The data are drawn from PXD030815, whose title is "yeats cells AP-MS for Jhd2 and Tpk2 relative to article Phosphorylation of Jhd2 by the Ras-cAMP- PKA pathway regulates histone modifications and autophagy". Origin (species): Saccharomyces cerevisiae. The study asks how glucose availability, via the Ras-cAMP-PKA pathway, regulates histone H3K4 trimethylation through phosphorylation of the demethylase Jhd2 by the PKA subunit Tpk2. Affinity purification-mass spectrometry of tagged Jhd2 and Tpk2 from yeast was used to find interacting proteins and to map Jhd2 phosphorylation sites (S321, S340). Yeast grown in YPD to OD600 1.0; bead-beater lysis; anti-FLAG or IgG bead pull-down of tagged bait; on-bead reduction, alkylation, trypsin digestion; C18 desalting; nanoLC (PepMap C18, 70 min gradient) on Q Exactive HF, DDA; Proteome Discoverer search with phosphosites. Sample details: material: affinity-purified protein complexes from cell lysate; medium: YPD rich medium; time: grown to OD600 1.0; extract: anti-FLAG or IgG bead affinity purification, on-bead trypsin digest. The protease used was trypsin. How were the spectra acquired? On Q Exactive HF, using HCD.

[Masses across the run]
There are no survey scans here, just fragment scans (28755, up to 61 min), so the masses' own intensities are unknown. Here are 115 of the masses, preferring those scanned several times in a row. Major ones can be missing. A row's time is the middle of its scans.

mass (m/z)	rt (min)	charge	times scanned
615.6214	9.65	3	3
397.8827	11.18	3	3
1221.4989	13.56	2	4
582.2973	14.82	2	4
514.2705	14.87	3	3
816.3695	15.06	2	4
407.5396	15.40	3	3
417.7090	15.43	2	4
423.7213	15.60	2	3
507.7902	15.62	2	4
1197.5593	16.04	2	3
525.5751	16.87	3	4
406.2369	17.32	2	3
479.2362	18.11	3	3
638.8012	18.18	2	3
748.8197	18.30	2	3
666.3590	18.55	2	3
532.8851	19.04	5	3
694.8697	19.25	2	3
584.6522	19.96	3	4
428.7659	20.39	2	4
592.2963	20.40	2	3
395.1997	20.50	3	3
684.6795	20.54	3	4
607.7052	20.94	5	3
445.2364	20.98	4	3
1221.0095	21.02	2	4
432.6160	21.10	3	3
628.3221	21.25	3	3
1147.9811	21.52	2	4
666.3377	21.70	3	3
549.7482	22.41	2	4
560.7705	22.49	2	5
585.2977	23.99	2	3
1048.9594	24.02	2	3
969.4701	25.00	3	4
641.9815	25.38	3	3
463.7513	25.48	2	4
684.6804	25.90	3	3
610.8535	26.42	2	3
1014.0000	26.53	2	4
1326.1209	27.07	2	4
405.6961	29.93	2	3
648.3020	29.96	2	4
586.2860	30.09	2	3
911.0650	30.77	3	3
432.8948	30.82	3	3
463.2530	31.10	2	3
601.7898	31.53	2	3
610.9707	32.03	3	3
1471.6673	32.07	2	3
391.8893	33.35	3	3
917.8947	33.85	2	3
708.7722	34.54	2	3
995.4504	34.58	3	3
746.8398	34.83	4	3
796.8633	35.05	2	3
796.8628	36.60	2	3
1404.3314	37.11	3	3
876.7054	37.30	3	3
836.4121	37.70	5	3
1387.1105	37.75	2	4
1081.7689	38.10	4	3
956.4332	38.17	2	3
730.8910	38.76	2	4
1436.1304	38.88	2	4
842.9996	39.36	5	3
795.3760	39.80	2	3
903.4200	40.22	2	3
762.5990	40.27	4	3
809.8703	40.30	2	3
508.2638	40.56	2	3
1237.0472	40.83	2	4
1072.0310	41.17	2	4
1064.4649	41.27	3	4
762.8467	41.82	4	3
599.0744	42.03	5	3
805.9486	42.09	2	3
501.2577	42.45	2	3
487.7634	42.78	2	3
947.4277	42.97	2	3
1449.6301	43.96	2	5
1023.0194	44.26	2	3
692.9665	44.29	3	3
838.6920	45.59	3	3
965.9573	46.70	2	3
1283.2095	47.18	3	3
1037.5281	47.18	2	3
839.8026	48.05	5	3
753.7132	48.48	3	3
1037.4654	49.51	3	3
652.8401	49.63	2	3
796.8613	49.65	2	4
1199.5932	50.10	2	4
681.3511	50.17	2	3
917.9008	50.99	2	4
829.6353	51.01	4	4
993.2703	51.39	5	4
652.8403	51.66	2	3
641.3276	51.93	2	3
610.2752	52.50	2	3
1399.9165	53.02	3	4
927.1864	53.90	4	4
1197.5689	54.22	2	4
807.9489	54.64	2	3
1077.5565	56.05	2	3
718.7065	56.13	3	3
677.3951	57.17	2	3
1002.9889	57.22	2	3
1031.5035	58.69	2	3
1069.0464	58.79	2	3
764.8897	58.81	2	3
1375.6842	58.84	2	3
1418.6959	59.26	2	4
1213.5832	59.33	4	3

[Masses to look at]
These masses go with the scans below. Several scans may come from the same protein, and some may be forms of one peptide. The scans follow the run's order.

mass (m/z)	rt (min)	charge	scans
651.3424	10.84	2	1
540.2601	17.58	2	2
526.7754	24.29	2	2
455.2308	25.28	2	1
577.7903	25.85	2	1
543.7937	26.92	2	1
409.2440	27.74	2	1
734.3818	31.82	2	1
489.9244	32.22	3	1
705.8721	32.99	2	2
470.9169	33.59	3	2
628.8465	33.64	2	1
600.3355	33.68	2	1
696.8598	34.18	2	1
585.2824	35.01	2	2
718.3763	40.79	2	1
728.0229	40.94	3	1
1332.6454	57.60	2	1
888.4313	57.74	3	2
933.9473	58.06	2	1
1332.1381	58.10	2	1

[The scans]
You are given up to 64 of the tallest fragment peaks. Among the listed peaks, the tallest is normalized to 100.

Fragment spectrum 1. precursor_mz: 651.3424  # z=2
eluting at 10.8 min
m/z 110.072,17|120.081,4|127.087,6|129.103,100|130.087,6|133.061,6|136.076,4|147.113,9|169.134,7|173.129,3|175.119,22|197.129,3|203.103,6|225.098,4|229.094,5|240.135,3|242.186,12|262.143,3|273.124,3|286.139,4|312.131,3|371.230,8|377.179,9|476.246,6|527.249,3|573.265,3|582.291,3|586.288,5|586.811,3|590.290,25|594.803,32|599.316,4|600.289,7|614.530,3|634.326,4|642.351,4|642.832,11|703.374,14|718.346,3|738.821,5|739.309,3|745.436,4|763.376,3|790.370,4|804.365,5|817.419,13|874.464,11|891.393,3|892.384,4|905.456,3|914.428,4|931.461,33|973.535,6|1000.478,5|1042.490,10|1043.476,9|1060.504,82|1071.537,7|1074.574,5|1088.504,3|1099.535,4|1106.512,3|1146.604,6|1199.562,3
Explained peaks: 1060.504 y9 | 931.461 y8 | 594.803 y10^2 | 590.290 y5 | 175.119 y1 | 703.374 y6 | 817.419 y7 | 242.186 b2 | 642.832 p-17^2 | 1042.490 y9-18 | 1043.476 y9-17 | 377.179 y3 | 371.230 b3 | 476.246 y4 | 586.288 y10-17^2 | 229.094 internal NN | 914.428 y8-17 | 599.316 b5 | 573.265 y5-17 | 582.291 b5-17
Peptide: LKENNINVSDR [99%]

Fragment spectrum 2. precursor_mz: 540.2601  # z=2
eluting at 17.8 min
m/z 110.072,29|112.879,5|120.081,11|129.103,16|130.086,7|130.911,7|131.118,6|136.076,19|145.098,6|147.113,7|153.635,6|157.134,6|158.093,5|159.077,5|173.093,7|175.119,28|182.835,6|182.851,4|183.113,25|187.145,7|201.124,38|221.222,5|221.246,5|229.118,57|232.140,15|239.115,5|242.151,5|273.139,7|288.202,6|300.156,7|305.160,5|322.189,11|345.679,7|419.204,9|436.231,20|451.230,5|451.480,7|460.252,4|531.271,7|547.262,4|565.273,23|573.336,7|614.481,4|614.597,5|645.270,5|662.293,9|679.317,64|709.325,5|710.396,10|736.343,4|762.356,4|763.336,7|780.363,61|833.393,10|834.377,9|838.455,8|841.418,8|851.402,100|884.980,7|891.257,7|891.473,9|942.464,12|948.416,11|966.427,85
Explained peaks: 851.402 y7 | 966.427 y8 | 679.317 y5 | 780.363 y6 | 229.118 b2 | 201.124 a2 | 175.119 y1 | 565.273 y4 | 436.231 y3 | 120.081 imm. F | 322.189 y2 | 948.416 y8-18 | 833.393 y7-18 | 834.377 y7-17 | 419.204 y3-17 | 662.293 y5-17 | 173.093 internal AT | 763.336 y6-17 | 300.156 b3 | 145.098 internal AT-28 | 158.093 y1-17 | 305.160 y2-17 | 547.262 y4-18 | 762.356 y6-18
Peptide: LDATNENFR [99%]

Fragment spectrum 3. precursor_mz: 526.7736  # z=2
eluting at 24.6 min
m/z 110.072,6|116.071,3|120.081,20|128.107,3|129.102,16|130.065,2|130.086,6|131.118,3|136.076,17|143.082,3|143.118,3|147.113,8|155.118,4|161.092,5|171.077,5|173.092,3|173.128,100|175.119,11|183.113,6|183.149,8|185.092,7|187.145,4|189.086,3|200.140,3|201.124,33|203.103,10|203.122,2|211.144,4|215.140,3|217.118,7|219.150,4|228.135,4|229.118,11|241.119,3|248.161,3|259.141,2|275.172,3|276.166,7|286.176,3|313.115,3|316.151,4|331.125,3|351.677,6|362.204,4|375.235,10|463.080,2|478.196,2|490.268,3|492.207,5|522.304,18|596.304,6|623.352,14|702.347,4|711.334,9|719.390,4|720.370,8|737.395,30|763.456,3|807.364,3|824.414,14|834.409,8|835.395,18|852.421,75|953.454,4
Explained peaks: 173.128 a2 | 852.421 y7 | 201.124 b2 | 737.395 y6 | 120.081 imm. F | 835.395 y7-17 | 522.304 y4 | 623.352 y5 | 229.118 internal LD | 175.119 y1 | 375.235 y3 | 720.370 y6-17 | 834.409 y7-18 | 276.166 y2 | 183.113 b2-18 | 316.151 b3 | 719.390 y6-18 | 331.125 internal DNT | 313.115 internal DNT-18 | 259.141 y2-17 | 478.196 internal DNTF
Peptide: SLDNTFVTR [99%]

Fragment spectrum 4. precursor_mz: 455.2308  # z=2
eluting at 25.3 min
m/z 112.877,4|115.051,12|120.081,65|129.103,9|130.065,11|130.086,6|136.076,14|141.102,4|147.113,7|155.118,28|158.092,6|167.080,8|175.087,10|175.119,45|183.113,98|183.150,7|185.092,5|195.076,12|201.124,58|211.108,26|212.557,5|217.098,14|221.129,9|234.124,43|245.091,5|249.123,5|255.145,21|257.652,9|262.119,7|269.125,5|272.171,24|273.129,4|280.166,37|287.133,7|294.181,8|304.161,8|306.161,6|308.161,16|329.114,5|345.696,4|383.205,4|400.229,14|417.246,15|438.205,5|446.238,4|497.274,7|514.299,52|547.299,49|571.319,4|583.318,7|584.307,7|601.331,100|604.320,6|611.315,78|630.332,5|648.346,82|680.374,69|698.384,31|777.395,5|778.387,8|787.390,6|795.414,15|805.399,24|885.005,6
Explained peaks: 648.346 y5 | 120.081 imm. F | 547.299 y4 | 175.119 y1 | 234.124 a2 | 272.171 y2 | 255.145 y2-17 | 795.414 y6 | 400.229 y3 | 778.387 y6-17 | 262.119 b2 | 158.092 y1-17 | 245.091 b2-17 | 630.332 y5-18 | 383.205 y3-17
Peptide: NFTFQPR [99%]

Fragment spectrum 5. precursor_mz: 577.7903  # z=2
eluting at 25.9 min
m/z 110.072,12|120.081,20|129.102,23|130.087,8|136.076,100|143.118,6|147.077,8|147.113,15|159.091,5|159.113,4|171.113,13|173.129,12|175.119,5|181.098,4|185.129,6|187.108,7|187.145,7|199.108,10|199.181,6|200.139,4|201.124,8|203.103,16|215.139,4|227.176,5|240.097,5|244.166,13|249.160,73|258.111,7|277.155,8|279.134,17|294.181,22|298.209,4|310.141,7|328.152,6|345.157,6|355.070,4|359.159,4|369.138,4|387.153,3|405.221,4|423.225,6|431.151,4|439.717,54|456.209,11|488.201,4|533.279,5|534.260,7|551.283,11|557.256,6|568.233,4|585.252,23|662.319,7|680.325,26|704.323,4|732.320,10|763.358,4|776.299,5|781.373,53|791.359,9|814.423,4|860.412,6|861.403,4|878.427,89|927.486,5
Explained peaks: 136.076 imm. Y | 878.427 y7 | 249.160 a2 | 439.717 y7^2 | 781.373 y6 | 680.325 y5 | 129.102 y1-18 | 585.252 internal PTEQE | 294.181 y2 | 120.081 imm. F | 147.113 y1 | 171.113 internal PT-28 | 551.283 y4 | 456.209 internal PTEQ | 199.108 internal PT | 732.320 internal PTEQEF | 277.155 b2 | 130.087 y1-17 | 534.260 y4-17 | 258.111 internal EQ | 310.141 internal PTE-18 | 662.319 y5-18 | 423.225 y3 | 860.412 y7-18 | 328.152 internal PTE | 240.097 internal EQ-18 | 369.138 internal EQE-18 | 763.358 y6-18 | 181.098 internal PT-18 | 359.159 internal TEQ | 861.403 b7 | 488.201 internal TEQE | 387.153 internal EQE
Peptide: LYPTEQEFK [99%]

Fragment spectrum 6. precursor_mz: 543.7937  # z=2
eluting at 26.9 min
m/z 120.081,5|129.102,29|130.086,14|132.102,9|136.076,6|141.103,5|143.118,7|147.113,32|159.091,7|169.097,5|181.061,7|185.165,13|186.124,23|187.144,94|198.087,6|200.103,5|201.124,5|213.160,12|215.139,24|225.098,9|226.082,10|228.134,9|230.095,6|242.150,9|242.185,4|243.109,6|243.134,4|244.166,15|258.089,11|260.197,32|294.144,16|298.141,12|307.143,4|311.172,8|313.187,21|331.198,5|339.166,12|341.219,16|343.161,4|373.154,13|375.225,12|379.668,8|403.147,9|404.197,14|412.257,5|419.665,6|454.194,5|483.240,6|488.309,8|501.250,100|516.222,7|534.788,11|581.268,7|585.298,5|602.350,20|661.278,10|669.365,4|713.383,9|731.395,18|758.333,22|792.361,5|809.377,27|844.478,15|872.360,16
Explained peaks: 260.197 y2 | 147.113 y1 | 129.102 y1-18 | 809.377 b7-18 | 602.350 y5 | 731.395 y6 | 844.478 y7 | 130.086 y1-17 | 375.225 y3 | 339.166 b3-17 | 534.788 p-18^2 | 226.082 b2-17 | 225.098 b2-18 | 713.383 y6-18 | 488.309 y4 | 581.268 b5-18 | 243.109 b2 | 343.161 internal NLD | 242.185 y2-18
Peptide: QNLENLDLK [99%]

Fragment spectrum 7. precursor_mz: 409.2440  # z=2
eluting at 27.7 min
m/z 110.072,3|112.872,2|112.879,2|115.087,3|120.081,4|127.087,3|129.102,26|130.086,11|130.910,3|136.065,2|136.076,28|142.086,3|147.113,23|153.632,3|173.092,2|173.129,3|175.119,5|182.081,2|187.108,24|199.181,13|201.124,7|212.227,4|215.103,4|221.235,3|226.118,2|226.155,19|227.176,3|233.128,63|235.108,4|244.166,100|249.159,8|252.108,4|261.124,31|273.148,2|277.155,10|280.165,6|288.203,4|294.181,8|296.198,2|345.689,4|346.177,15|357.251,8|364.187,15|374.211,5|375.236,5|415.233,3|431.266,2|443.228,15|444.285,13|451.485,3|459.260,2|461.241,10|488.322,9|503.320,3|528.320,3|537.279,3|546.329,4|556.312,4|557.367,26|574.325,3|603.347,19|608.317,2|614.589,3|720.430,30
Explained peaks: 244.166 y2 | 233.128 a2 | 261.124 b2 | 720.430 y6 | 136.076 imm. Y | 129.102 y1-18 | 557.367 y5 | 147.113 y1 | 226.155 y2-18 | 443.228 b4-18 | 346.177 internal YIS-18 | 364.187 internal YIS | 444.285 y4 | 130.086 y1-17 | 277.155 internal YI | 461.241 b4 | 357.251 y3 | 249.159 internal YI-28 | 201.124 internal IS | 374.211 b3 | 556.312 b5-18 | 546.329 a5 | 173.129 internal IS-28 | 574.325 b5
Peptide: PYISLPK [99%]

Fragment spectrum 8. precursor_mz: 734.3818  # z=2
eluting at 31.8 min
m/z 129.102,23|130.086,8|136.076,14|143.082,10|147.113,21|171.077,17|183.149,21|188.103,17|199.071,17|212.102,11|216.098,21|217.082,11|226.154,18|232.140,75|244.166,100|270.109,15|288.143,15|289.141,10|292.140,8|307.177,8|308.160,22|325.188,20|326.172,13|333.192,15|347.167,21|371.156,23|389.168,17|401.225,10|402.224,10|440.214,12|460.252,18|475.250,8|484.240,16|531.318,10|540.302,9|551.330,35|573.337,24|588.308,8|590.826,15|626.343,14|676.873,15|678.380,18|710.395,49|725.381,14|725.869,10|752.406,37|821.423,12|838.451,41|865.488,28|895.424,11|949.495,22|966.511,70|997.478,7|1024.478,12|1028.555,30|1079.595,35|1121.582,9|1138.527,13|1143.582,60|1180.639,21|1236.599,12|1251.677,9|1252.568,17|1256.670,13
Explained peaks: 1143.582 y9 | 752.406 y6 | 551.330 y4 | 1028.555 y8 | 865.488 y7 | 129.102 y1-18 | 308.160 b3-17 | 147.113 y1 | 325.188 b3 | 725.381 p-18^2 | 136.076 imm. Y | 326.172 internal PID | 1256.670 y10 | 440.214 b4 | 212.102 b2 | 725.869 p-17^2 | 130.086 y1-17 | 307.177 b3-18
Peptide: NPIDYLSNPH[Carbamidomethyl]IK [70%]

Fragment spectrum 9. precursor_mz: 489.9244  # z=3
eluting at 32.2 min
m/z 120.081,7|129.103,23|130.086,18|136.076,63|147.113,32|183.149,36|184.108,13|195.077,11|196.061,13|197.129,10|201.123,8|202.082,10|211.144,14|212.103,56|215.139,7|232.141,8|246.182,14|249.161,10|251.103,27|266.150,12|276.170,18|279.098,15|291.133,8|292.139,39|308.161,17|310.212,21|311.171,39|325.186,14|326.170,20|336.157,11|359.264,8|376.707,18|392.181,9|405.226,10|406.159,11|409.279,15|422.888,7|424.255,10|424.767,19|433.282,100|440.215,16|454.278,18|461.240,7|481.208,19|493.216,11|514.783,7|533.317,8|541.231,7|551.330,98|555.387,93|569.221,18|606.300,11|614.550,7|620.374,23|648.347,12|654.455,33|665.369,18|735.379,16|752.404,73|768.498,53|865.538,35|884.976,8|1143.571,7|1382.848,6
Explained peaks: 551.330 y4 | 752.404 y6 | 136.076 imm. Y | 212.103 b2 | 147.113 y1 | 129.103 y1-18 | 326.170 internal PID | 454.278 y3 | 276.170 y4^2 | 665.369 y5 | 376.707 y6^2 | 130.086 y1-17 | 308.161 b3-17 | 735.379 y6-17 | 440.215 b4 | 325.186 b3 | 184.108 a2 | 648.347 y5-17 | 493.216 internal SNPH[Carbamidomethyl] | 195.077 b2-17 | 405.226 internal PH[Carbamidomethyl]I | 392.181 internal IDY | 533.317 y4-18 | 514.783 y8^2 | 1143.571 y9
Peptide: NPIDYLSNPH[Carbamidomethyl]IK [75%]

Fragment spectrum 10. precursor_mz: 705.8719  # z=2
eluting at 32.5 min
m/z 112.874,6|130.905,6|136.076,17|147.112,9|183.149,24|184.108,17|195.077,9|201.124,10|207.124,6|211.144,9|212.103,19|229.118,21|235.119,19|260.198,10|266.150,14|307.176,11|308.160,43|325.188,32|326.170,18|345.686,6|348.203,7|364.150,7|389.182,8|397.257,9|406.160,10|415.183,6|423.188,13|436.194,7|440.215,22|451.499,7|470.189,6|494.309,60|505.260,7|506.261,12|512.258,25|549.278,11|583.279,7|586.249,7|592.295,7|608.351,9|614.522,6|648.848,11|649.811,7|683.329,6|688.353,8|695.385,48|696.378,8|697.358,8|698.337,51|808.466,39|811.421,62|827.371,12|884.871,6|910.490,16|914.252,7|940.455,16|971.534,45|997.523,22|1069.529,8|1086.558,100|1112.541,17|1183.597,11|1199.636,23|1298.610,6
Explained peaks: 1086.558 y9 | 494.309 y4 | 695.385 y6 | 971.534 y8 | 308.160 b3-17 | 808.466 y7 | 325.188 b3 | 183.149 internal PI-28 | 1199.636 y10 | 440.215 b4 | 229.118 internal ID | 212.103 b2 | 235.119 internal PH | 326.170 internal PID | 136.076 imm. Y | 184.108 a2 | 423.188 b4-17 | 307.176 b3-18 | 648.848 y11^2 | 201.124 internal LS | 260.198 y2 | 608.351 y5 | 195.077 b2-17 | 147.112 y1 | 211.144 internal PI | 397.257 y3 | 697.358 p-17^2 | 1069.529 y9-17 | 436.194 internal SNPH | 348.203 internal PHI | 586.249 b5-17 | 207.124 internal PH-28
Peptide: NPIDYLSNPHIK [99%]

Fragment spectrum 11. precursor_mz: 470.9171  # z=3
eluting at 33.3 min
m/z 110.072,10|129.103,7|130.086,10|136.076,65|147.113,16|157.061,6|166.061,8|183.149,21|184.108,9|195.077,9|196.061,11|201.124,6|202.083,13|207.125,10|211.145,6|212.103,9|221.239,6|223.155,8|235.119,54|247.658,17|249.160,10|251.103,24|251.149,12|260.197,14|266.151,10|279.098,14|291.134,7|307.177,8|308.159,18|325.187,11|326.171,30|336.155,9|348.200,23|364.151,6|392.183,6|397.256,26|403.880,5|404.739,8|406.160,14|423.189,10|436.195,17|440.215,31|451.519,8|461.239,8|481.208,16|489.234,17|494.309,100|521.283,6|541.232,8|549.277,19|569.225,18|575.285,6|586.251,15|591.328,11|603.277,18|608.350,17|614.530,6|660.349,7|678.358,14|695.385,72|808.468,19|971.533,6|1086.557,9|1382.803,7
The same neutral mass as scan 10, in a different charge state. The peaks in common include that scan's y2, y3, y4, y5, y6, y7, y8 and y9.
Explained peaks: 494.309 y4 | 695.385 y6 | 136.076 imm. Y | 235.119 internal PH | 440.215 b4 | 326.171 internal PID | 397.256 y3 | 251.103 internal DY-28 | 348.200 internal PHI | 183.149 internal PI-28 | 808.468 y7 | 603.277 b5 | 308.159 b3-17 | 247.658 y4^2 | 436.195 internal SNPH | 489.234 internal PIDY | 608.350 y5 | 147.113 y1 | 586.251 b5-17 | 260.197 y2 | 279.098 internal DY | 678.358 y6-17 | 202.083 internal SN | 251.149 internal HI | 325.187 b3 | 591.328 y5-17 | 423.189 b4-17 | 110.072 imm. H | 130.086 y1-17 | 207.125 internal PH-28 | 1086.557 y9 | 184.108 a2 | 212.103 b2 | 195.077 b2-17 | 404.739 y7^2 | 223.155 internal HI-28 | 307.177 b3-18 | 129.103 y1-18 | 971.533 y8 | 211.145 internal PI | 392.183 internal IDY | 201.124 internal LS | 575.285 a5
Peptide: NPIDYLSNPHIK [99%]

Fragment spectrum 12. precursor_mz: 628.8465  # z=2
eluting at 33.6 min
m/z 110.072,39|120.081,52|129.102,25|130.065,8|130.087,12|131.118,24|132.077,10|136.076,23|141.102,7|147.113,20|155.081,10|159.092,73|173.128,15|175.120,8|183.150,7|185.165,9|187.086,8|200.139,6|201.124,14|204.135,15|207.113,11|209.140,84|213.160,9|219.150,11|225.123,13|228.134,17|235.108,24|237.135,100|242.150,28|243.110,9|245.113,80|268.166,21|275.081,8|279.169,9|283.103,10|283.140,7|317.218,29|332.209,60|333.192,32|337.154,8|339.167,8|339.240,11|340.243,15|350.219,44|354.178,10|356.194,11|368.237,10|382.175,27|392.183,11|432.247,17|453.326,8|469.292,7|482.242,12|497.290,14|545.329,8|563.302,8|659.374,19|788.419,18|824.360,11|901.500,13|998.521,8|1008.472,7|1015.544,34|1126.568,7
Explained peaks: 1015.544 y8 | 242.150 b2 | 129.102 y1-18 | 147.113 y1 | 659.374 y5 | 788.419 y6 | 432.247 y3 | 901.500 y7 | 225.123 b2-17 | 130.087 y1-17 | 356.194 b3 | 339.167 b3-17 | 998.521 y8-17 | 545.329 y4 | 563.302 y9-18^2 | 1126.568 y9-17
Peptide: IQNLENLD[Carbamidomethyl]LK [25%]

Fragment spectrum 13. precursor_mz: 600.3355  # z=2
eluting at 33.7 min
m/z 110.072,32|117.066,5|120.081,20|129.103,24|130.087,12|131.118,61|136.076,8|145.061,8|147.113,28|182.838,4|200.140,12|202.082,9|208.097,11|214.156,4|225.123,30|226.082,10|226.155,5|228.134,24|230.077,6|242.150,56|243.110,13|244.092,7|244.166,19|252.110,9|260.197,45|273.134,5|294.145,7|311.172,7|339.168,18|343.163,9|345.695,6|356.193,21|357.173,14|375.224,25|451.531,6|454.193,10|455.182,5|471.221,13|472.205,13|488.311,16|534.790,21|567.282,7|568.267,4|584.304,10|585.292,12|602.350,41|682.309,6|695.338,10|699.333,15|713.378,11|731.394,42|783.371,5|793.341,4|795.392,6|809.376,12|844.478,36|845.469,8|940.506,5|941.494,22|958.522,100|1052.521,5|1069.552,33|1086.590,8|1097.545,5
Relative to scan 6, this peptide measures about 113.08 Da heavier. The peaks in common include scan 6's y1, y2, y3, y4, y5, y6 and y7. Moved by the same mass: that scan's b2 to 356.193 (b3 here).
Explained peaks: 958.522 y8 | 242.150 b2 | 260.197 y2 | 731.394 y6 | 602.350 y5 | 844.478 y7 | 1069.552 y9-17 | 225.123 b2-17 | 147.113 y1 | 375.224 y3 | 228.134 internal NL | 129.103 y1-18 | 941.494 y8-17 | 356.193 b3 | 534.790 y9-18^2 | 339.168 b3-17 | 488.311 y4 | 471.221 internal NLEN | 243.110 internal QN | 472.205 internal ENLD | 130.087 y1-17 | 200.140 internal NL-28 | 713.378 y6-18 | 226.082 internal EN-18 | 695.338 b6-17 | 343.163 internal NLD | 1086.590 y9 | 244.092 internal EN | 940.506 y8-18 | 214.156 a2
Peptide: IQNLENLDLK [99%]

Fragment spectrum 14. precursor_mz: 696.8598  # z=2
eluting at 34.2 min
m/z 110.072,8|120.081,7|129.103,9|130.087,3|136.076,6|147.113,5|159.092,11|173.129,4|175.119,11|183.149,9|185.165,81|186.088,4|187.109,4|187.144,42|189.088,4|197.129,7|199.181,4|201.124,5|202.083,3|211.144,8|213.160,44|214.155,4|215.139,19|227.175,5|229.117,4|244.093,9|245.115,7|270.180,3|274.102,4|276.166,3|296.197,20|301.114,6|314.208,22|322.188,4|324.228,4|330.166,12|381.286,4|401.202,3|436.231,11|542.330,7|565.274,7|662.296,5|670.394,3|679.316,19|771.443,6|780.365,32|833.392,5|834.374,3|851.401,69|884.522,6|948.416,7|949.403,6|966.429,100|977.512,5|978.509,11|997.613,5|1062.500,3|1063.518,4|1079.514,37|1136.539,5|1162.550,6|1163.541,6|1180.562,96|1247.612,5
Relative to scan 2, the neutral mass is about 313.20 Da heavier. The peaks in common include that scan's y1, y2, y3, y4, y5, y6, y7 and y8.
Explained peaks: 966.429 y8 | 1180.562 y10 | 185.165 a2 | 851.401 y7 | 213.160 b2 | 187.144 internal IT-28 | 1079.514 y9 | 780.365 y6 | 314.208 b3 | 296.197 b3-18 | 679.316 y5 | 215.139 internal IT | 330.166 internal TLD | 175.119 y1 | 436.231 y3 | 244.093 internal NE | 948.416 y8-18 | 120.081 imm. F | 197.129 internal IT-18 | 565.274 y4 | 1163.541 y10-17 | 949.403 y8-17 | 1162.550 y10-18 | 201.124 internal LD-28 | 833.392 y7-18 | 662.296 y5-17 | 229.117 internal LD | 322.188 y2 | 834.374 y7-17 | 401.202 internal TLDA
Peptide: VITLDATNENFR [99%]

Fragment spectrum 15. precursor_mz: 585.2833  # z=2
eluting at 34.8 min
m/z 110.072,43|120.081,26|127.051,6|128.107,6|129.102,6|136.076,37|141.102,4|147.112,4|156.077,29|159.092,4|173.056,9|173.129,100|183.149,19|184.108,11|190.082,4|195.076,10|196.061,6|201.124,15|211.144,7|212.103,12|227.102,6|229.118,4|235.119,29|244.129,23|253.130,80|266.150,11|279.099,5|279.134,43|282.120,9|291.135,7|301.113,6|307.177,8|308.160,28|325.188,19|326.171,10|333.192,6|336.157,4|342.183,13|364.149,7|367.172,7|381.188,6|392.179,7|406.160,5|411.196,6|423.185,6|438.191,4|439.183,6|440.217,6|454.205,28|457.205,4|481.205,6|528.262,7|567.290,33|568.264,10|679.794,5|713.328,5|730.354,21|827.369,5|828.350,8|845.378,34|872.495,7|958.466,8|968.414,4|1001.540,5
Compared with scan 10, the neutral mass is about 241.18 Da lighter. Recurring here: scan 10's b2, b3 and b4. Shifted by that mass: that scan's y3 to 156.077 (y1 here), y4 to 253.130 (y2 here), y5 to 367.172 (y3 here), y6 to 454.205 (y4 here), y7 to 567.290 (y5 here).
Explained peaks: 173.129 internal LS-28 | 253.130 y2 | 110.072 imm. H | 136.076 imm. Y | 845.378 y7 | 567.290 y5 | 235.119 y2-18 | 156.077 y1 | 454.205 y4 | 308.160 b3-17 | 730.354 y6 | 183.149 internal PI-28 | 325.188 b3 | 201.124 internal LS | 212.103 b2 | 184.108 a2 | 326.171 internal PID | 195.076 b2-17 | 307.177 b3-18 | 828.350 y7-17 | 958.466 y8 | 528.262 y9^2 | 211.144 internal PI | 367.172 y3 | 440.217 b4 | 827.369 y7-18 | 279.099 internal DY | 713.328 y6-17 | 229.118 internal ID
Peptide: NPIDYLSNPH [99%]

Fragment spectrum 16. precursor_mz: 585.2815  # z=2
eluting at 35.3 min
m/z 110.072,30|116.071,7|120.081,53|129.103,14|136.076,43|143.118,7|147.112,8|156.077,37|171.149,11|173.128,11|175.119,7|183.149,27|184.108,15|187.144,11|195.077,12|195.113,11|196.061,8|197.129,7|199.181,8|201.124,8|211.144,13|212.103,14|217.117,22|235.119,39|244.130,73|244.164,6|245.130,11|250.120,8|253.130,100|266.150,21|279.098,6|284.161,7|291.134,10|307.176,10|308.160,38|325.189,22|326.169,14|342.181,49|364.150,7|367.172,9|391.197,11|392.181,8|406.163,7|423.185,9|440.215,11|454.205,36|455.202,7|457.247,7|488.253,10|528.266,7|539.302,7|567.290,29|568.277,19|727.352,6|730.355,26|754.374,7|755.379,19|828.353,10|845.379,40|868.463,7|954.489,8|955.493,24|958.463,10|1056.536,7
The same precursor as scan 15. The peaks in common include that scan's y2, y3, y4, y5, y6, y7, y8 and y9^2.
Explained peaks: 253.130 y2 | 136.076 imm. Y | 845.379 y7 | 235.119 y2-18 | 308.160 b3-17 | 156.077 y1 | 454.205 y4 | 110.072 imm. H | 567.290 y5 | 183.149 internal PI-28 | 730.355 y6 | 325.189 b3 | 184.108 a2 | 212.103 b2 | 326.169 internal PID | 211.144 internal PI | 195.077 b2-17 | 173.128 internal LS-28 | 440.215 b4 | 958.463 y8 | 307.176 b3-18 | 828.353 y7-17 | 367.172 y3 | 423.185 b4-17 | 392.181 internal IDY | 201.124 internal LS | 528.266 y9^2 | 279.098 internal DY
Peptide: NPIDYLSNPH [99%]

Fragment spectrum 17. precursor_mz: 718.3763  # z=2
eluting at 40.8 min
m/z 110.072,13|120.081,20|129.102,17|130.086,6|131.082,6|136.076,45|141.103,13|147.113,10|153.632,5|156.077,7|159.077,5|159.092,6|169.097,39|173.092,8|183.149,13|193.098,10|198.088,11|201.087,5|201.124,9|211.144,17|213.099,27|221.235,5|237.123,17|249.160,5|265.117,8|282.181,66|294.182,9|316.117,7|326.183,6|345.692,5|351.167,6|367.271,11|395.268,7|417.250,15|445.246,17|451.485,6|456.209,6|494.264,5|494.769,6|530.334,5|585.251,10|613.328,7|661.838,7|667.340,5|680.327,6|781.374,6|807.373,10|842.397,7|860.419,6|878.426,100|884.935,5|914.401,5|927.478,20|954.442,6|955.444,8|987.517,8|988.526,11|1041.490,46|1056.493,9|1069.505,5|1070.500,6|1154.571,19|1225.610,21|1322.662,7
Relative to scan 5, the neutral mass is about 281.17 Da heavier. The peaks in common include that scan's y1, y2, y5, y6 and y7.
Explained peaks: 878.426 y7 | 282.181 b3 | 1041.490 y8 | 136.076 imm. Y | 169.097 internal PA | 1225.610 y10 | 120.081 imm. F | 1154.571 y9 | 129.102 y1-18 | 445.246 internal PALY | 211.144 b2 | 183.149 a2 | 141.103 internal PA-28 | 367.271 a4 | 585.251 internal PTEQE | 147.113 y1 | 294.182 y2 | 395.268 b4 | 1322.662 y11 | 661.838 y11^2 | 781.374 y6 | 860.419 y7-18 | 130.086 y1-17 | 456.209 internal PTEQ | 680.327 y5
Peptide: IPALYPTEQEFK [99%]

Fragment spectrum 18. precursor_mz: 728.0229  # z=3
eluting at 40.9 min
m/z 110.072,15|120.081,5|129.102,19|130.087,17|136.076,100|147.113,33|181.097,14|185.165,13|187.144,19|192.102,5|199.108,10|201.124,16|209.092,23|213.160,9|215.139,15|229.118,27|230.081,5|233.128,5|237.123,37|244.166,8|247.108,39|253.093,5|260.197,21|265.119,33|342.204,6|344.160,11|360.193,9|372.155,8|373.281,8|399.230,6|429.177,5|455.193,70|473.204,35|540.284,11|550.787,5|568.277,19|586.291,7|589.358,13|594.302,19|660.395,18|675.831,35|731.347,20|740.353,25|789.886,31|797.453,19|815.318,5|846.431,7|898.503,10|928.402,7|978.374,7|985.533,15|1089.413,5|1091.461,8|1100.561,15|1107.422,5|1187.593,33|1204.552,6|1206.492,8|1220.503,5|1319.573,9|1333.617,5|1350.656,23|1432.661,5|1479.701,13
Explained peaks: 136.076 imm. Y | 247.108 internal YT-18 | 237.123 internal YT-28 | 675.831 y12^2 | 473.204 b4-18 | 265.119 internal YT | 1187.593 y11 | 147.113 y1 | 789.886 y14^2 | 229.118 internal VE | 740.353 y13^2 | 209.092 b2-18 | 1350.656 y12 | 260.197 y2 | 731.347 y13-18^2 | 594.302 y11^2 | 129.102 y1-18 | 187.144 y3^2 | 797.453 y7 | 660.395 y6 | 130.087 y1-17 | 201.124 internal VE-28 | 110.072 imm. H | 215.139 internal TI | 1100.561 y10 | 985.533 y9 | 185.165 internal IV-28 | 589.358 y5 | 1479.701 y13 | 898.503 y8 | 199.108 a2 | 213.160 internal IV | 373.281 y3 | 372.155 b3-18 | 586.291 b5-18 | 846.431 y15^2 | 342.204 internal IVE | 399.230 y7^2 | 550.787 y10^2
Peptide: EPYTIVEYSDSTHASEILK [99%]

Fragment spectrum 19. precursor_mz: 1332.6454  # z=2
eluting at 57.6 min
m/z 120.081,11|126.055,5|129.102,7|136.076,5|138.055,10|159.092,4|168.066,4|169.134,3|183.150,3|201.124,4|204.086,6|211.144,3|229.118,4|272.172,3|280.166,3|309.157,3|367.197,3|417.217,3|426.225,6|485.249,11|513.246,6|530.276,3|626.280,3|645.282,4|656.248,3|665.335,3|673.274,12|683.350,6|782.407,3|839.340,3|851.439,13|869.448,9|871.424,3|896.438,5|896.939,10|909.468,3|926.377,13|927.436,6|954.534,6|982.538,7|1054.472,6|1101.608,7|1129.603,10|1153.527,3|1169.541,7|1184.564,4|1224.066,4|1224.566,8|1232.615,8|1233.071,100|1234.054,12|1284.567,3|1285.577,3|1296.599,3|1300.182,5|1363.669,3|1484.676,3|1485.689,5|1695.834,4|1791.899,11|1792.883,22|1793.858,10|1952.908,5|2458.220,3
Explained peaks: 120.081 imm. F | 1791.899 y15 | 896.939 y15^2 13C | 1224.566 y21-17^2 13C | 1169.541 y9 | 896.438 y15^2 | 1485.689 y12 13C | 1224.066 y21-17^2 | 272.172 y2 | 1285.577 y10 13C | 909.468 y7 | 530.276 y4-17 | 1484.676 y12 | 1284.567 y10 | 871.424 b8
Peptide: VVPPNGFC[Carbamidomethyl]PPLSIDMENFTFQPR picked at isotope +2 [45%]; alternatively VVPPN[Deamidated]GFC[Carbamidomethyl]PPLSIDMENFTFQPR picked at isotope +1 [40%]
Deamidation and a 13C precursor both add about 1 Da.

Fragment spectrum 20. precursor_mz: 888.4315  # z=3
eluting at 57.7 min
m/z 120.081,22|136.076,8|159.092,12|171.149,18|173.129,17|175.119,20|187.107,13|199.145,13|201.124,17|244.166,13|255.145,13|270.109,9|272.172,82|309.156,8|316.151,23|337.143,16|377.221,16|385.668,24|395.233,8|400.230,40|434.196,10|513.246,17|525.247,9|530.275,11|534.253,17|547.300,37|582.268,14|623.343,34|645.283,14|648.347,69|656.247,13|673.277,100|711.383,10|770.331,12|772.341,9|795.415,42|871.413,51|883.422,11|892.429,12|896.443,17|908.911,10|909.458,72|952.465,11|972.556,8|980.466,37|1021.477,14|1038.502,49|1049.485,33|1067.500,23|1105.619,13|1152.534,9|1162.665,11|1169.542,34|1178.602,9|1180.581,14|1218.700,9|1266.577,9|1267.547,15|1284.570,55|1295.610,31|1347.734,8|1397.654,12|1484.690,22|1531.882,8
Explained peaks: 673.277 internal PPNGFC[Carbamidomethyl] | 272.172 y2 | 909.458 y7 | 648.347 y5 | 1284.570 y10 | 871.413 b8 | 1038.502 y8 | 795.415 y6 | 400.230 y3 | 547.300 y4 | 623.343 internal PPLSID | 1169.542 y9 | 316.151 internal SID | 120.081 imm. F | 1484.690 y12 | 175.119 y1 | 171.149 a2 | 201.124 internal LS | 173.129 internal LS-28 | 513.246 internal PPNGF | 896.443 y15^2 | 1267.547 y10-17 | 1021.477 y8-17 | 199.145 b2 | 255.145 y2-17 | 1397.654 y11 | 892.429 y7-17 | 530.275 y4-17 | 711.383 b7 | 1178.602 b11 | 309.156 internal PPN
Peptide: VVPPNGFC[Carbamidomethyl]PPLSIDMENFTFQPR picked at isotope +1 [99%]

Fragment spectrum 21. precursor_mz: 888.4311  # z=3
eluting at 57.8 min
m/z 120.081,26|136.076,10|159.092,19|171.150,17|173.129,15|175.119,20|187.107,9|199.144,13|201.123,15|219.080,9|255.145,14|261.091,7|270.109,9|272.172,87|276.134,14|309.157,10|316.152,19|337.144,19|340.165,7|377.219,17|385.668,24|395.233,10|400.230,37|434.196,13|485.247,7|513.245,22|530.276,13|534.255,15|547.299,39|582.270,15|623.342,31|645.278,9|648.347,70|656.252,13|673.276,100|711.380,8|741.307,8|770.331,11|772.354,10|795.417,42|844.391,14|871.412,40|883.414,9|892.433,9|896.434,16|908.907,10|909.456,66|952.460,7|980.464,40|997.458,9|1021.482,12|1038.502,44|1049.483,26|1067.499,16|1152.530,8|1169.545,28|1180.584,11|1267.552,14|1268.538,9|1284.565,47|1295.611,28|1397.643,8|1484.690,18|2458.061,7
Explained peaks: 673.276 internal PPNGFC[Carbamidomethyl] | 272.172 y2 | 648.347 y5 | 909.456 y7 | 1284.565 y10 | 1038.502 y8 | 795.417 y6 | 871.412 b8 | 547.299 y4 | 400.230 y3 | 623.342 internal PPLSID | 1169.545 y9 | 120.081 imm. F | 513.245 internal PPNGF | 175.119 y1 | 316.152 internal SID | 1484.690 y12 | 171.150 a2 | 896.434 y15^2 | 173.129 internal LS-28 | 201.123 internal LS | 1267.552 y10-17 | 255.145 y2-17 | 276.134 internal FQ | 530.276 y4-17 | 199.144 b2 | 1021.482 y8-17 | 309.157 internal PPN | 892.433 y7-17 | 711.380 b7 | 1397.643 y11 | 261.091 internal ME
Peptide: VVPPNGFC[Carbamidomethyl]PPLSIDMENFTFQPR picked at isotope +1 [99%]

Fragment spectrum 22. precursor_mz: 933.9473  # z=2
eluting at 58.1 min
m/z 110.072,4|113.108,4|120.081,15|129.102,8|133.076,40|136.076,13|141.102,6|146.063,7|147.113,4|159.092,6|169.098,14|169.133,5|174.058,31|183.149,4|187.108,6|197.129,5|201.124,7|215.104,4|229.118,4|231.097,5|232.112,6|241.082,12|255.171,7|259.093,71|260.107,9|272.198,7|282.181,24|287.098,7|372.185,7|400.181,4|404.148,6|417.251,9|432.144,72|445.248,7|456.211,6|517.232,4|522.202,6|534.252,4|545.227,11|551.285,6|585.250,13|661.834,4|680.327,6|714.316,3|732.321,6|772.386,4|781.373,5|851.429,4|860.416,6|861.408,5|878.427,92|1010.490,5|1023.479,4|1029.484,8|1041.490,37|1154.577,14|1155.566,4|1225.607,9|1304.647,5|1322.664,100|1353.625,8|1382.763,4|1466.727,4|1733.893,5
Relative to scan 17, this peptide measures about 431.14 Da heavier. Recurring here: that scan's y5, y6, y7, y8, y9, y10, y11 and y11^2.
Explained peaks: 1322.664 y11 | 878.427 y7 | 432.144 b3 | 259.093 internal EE | 1041.490 y8 | 174.058 b1 | 282.181 internal IPA | 120.081 imm. F | 169.098 internal PA | 1154.577 y9 | 136.076 imm. Y | 585.250 internal PTEQE | 241.082 internal EE-18 | 545.227 b4 | 1225.607 y10 | 129.102 y1-18 | 146.063 a1 | 445.248 internal PALY | 141.102 internal PA-28 | 551.285 y4 | 680.327 y5 | 860.416 y7-18 | 456.211 internal PTEQ | 732.321 internal PTEQEF | 404.148 a3 | 781.373 y6 | 231.097 internal TE | 1304.647 y11-18 | 534.252 y4-17 | 517.232 a4 | 147.113 y1 | 1023.479 y8-18 | 661.834 y11^2
Peptide: [Acetyl]-MEEIPALYPTEQEFK [99%]

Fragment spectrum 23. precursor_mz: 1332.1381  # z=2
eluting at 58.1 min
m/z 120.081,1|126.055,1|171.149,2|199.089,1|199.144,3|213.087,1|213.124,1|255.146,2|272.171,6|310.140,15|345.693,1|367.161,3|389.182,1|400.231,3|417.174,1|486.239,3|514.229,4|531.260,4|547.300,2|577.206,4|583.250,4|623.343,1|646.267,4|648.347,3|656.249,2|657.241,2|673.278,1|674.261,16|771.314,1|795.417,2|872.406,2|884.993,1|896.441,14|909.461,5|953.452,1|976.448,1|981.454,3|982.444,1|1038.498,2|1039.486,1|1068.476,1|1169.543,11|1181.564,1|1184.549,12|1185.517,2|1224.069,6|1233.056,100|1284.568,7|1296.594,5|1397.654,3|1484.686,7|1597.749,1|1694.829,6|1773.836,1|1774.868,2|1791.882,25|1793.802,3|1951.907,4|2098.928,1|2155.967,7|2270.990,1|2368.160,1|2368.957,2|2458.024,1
Compared with scan 4, this peptide measures about 1753.81 Da heavier. Recurring here: scan 4's y2, y3, y4, y5 and y6.
Explained peaks: 1233.056 y21^2 | 1791.882 y15 | 674.261 internal PPN[Deamidated]GFC[Carbamidomethyl] | 310.140 internal PPN[Deamidated] | 896.441 y15^2 | 1184.549 y20^2 | 1169.543 y9 | 1484.686 y12 | 1284.568 y10 | 1224.069 y21-18^2 | 272.171 y2 | 1694.829 y14 | 909.461 y7 | 514.229 internal PPN[Deamidated]GF | 1951.907 y16 | 577.206 internal PN[Deamidated]GFC[Carbamidomethyl] | 648.347 y5 | 1397.654 y11 | 199.144 b2 | 400.231 y3 | 367.161 internal PPN[Deamidated]G | 171.149 a2 | 795.417 y6 | 872.406 b8 | 1774.868 y15-17 | 1038.498 y8 | 255.146 y2-17 | 547.300 y4 | 623.343 internal PPLSID | 976.448 y16^2 | 1597.749 y13 | 120.081 imm. F | 417.174 internal PN[Deamidated]GF | 213.087 internal PN[Deamidated]
Peptide: VVPPN[Deamidated]GFC[Carbamidomethyl]PPLSIDMENFTFQPR [98%]

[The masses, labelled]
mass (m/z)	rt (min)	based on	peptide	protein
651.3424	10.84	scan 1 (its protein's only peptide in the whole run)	LKENNINVSDR	TY2A-LR2 (or a close relative) (rests on one peptide)
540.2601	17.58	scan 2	LDATNENFR	RPS4B
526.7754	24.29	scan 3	SLDNTFVTR	RPS4B
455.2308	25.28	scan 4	NFTFQPR	JHD2
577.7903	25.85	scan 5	LYPTEQEFK	JHD2
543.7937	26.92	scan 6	QNLENLDLK	JHD2
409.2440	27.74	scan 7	PYISLPK	RPS4B
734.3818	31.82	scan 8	NPIDYLSNPH[Carbamidomethyl]IK (uncertain)	JHD2, if the peptide is right
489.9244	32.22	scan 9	NPIDYLSNPH[Carbamidomethyl]IK (uncertain)	JHD2, if the peptide is right
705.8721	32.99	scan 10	NPIDYLSNPHIK	JHD2
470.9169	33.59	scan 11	NPIDYLSNPHIK	JHD2
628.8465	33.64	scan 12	IQNLENLD[Carbamidomethyl]LK (only a guess)	JHD2, if the peptide is right
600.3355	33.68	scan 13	IQNLENLDLK	JHD2
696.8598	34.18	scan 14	VITLDATNENFR	RPS4B
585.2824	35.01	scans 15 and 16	NPIDYLSNPH	JHD2
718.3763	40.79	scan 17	IPALYPTEQEFK	JHD2
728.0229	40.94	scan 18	EPYTIVEYSDSTHASEILK	JHD2
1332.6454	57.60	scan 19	VVPPNGFC[Carbamidomethyl]PPLSIDMENFTFQPR picked at isotope +2 (uncertain)	JHD2
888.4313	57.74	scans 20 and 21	VVPPNGFC[Carbamidomethyl]PPLSIDMENFTFQPR picked at isotope +1	JHD2
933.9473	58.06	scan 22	[Acetyl]-MEEIPALYPTEQEFK	JHD2
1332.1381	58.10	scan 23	VVPPN[Deamidated]GFC[Carbamidomethyl]PPLSIDMENFTFQPR	JHD2

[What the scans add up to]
- Scans 2, 3, 7 and 14: 4 peptides of Small ribosomal subunit protein eS4B (RPS4B, P0CX36). These scans cover residues 89-100, 213-221 and 234-240 of its 261 residues.
- Scans 4, 5, 6, 10, 11, 13, 15, 16, 17, 18, 19, 20, 21, 22 and 23: 10 peptides of Histone demethylase JHD2 (JHD2, P47156). These scans cover residues 1-27, 38-70 and 98-116 of its 728 residues. Scans 8, 9 and 12 may belong here too.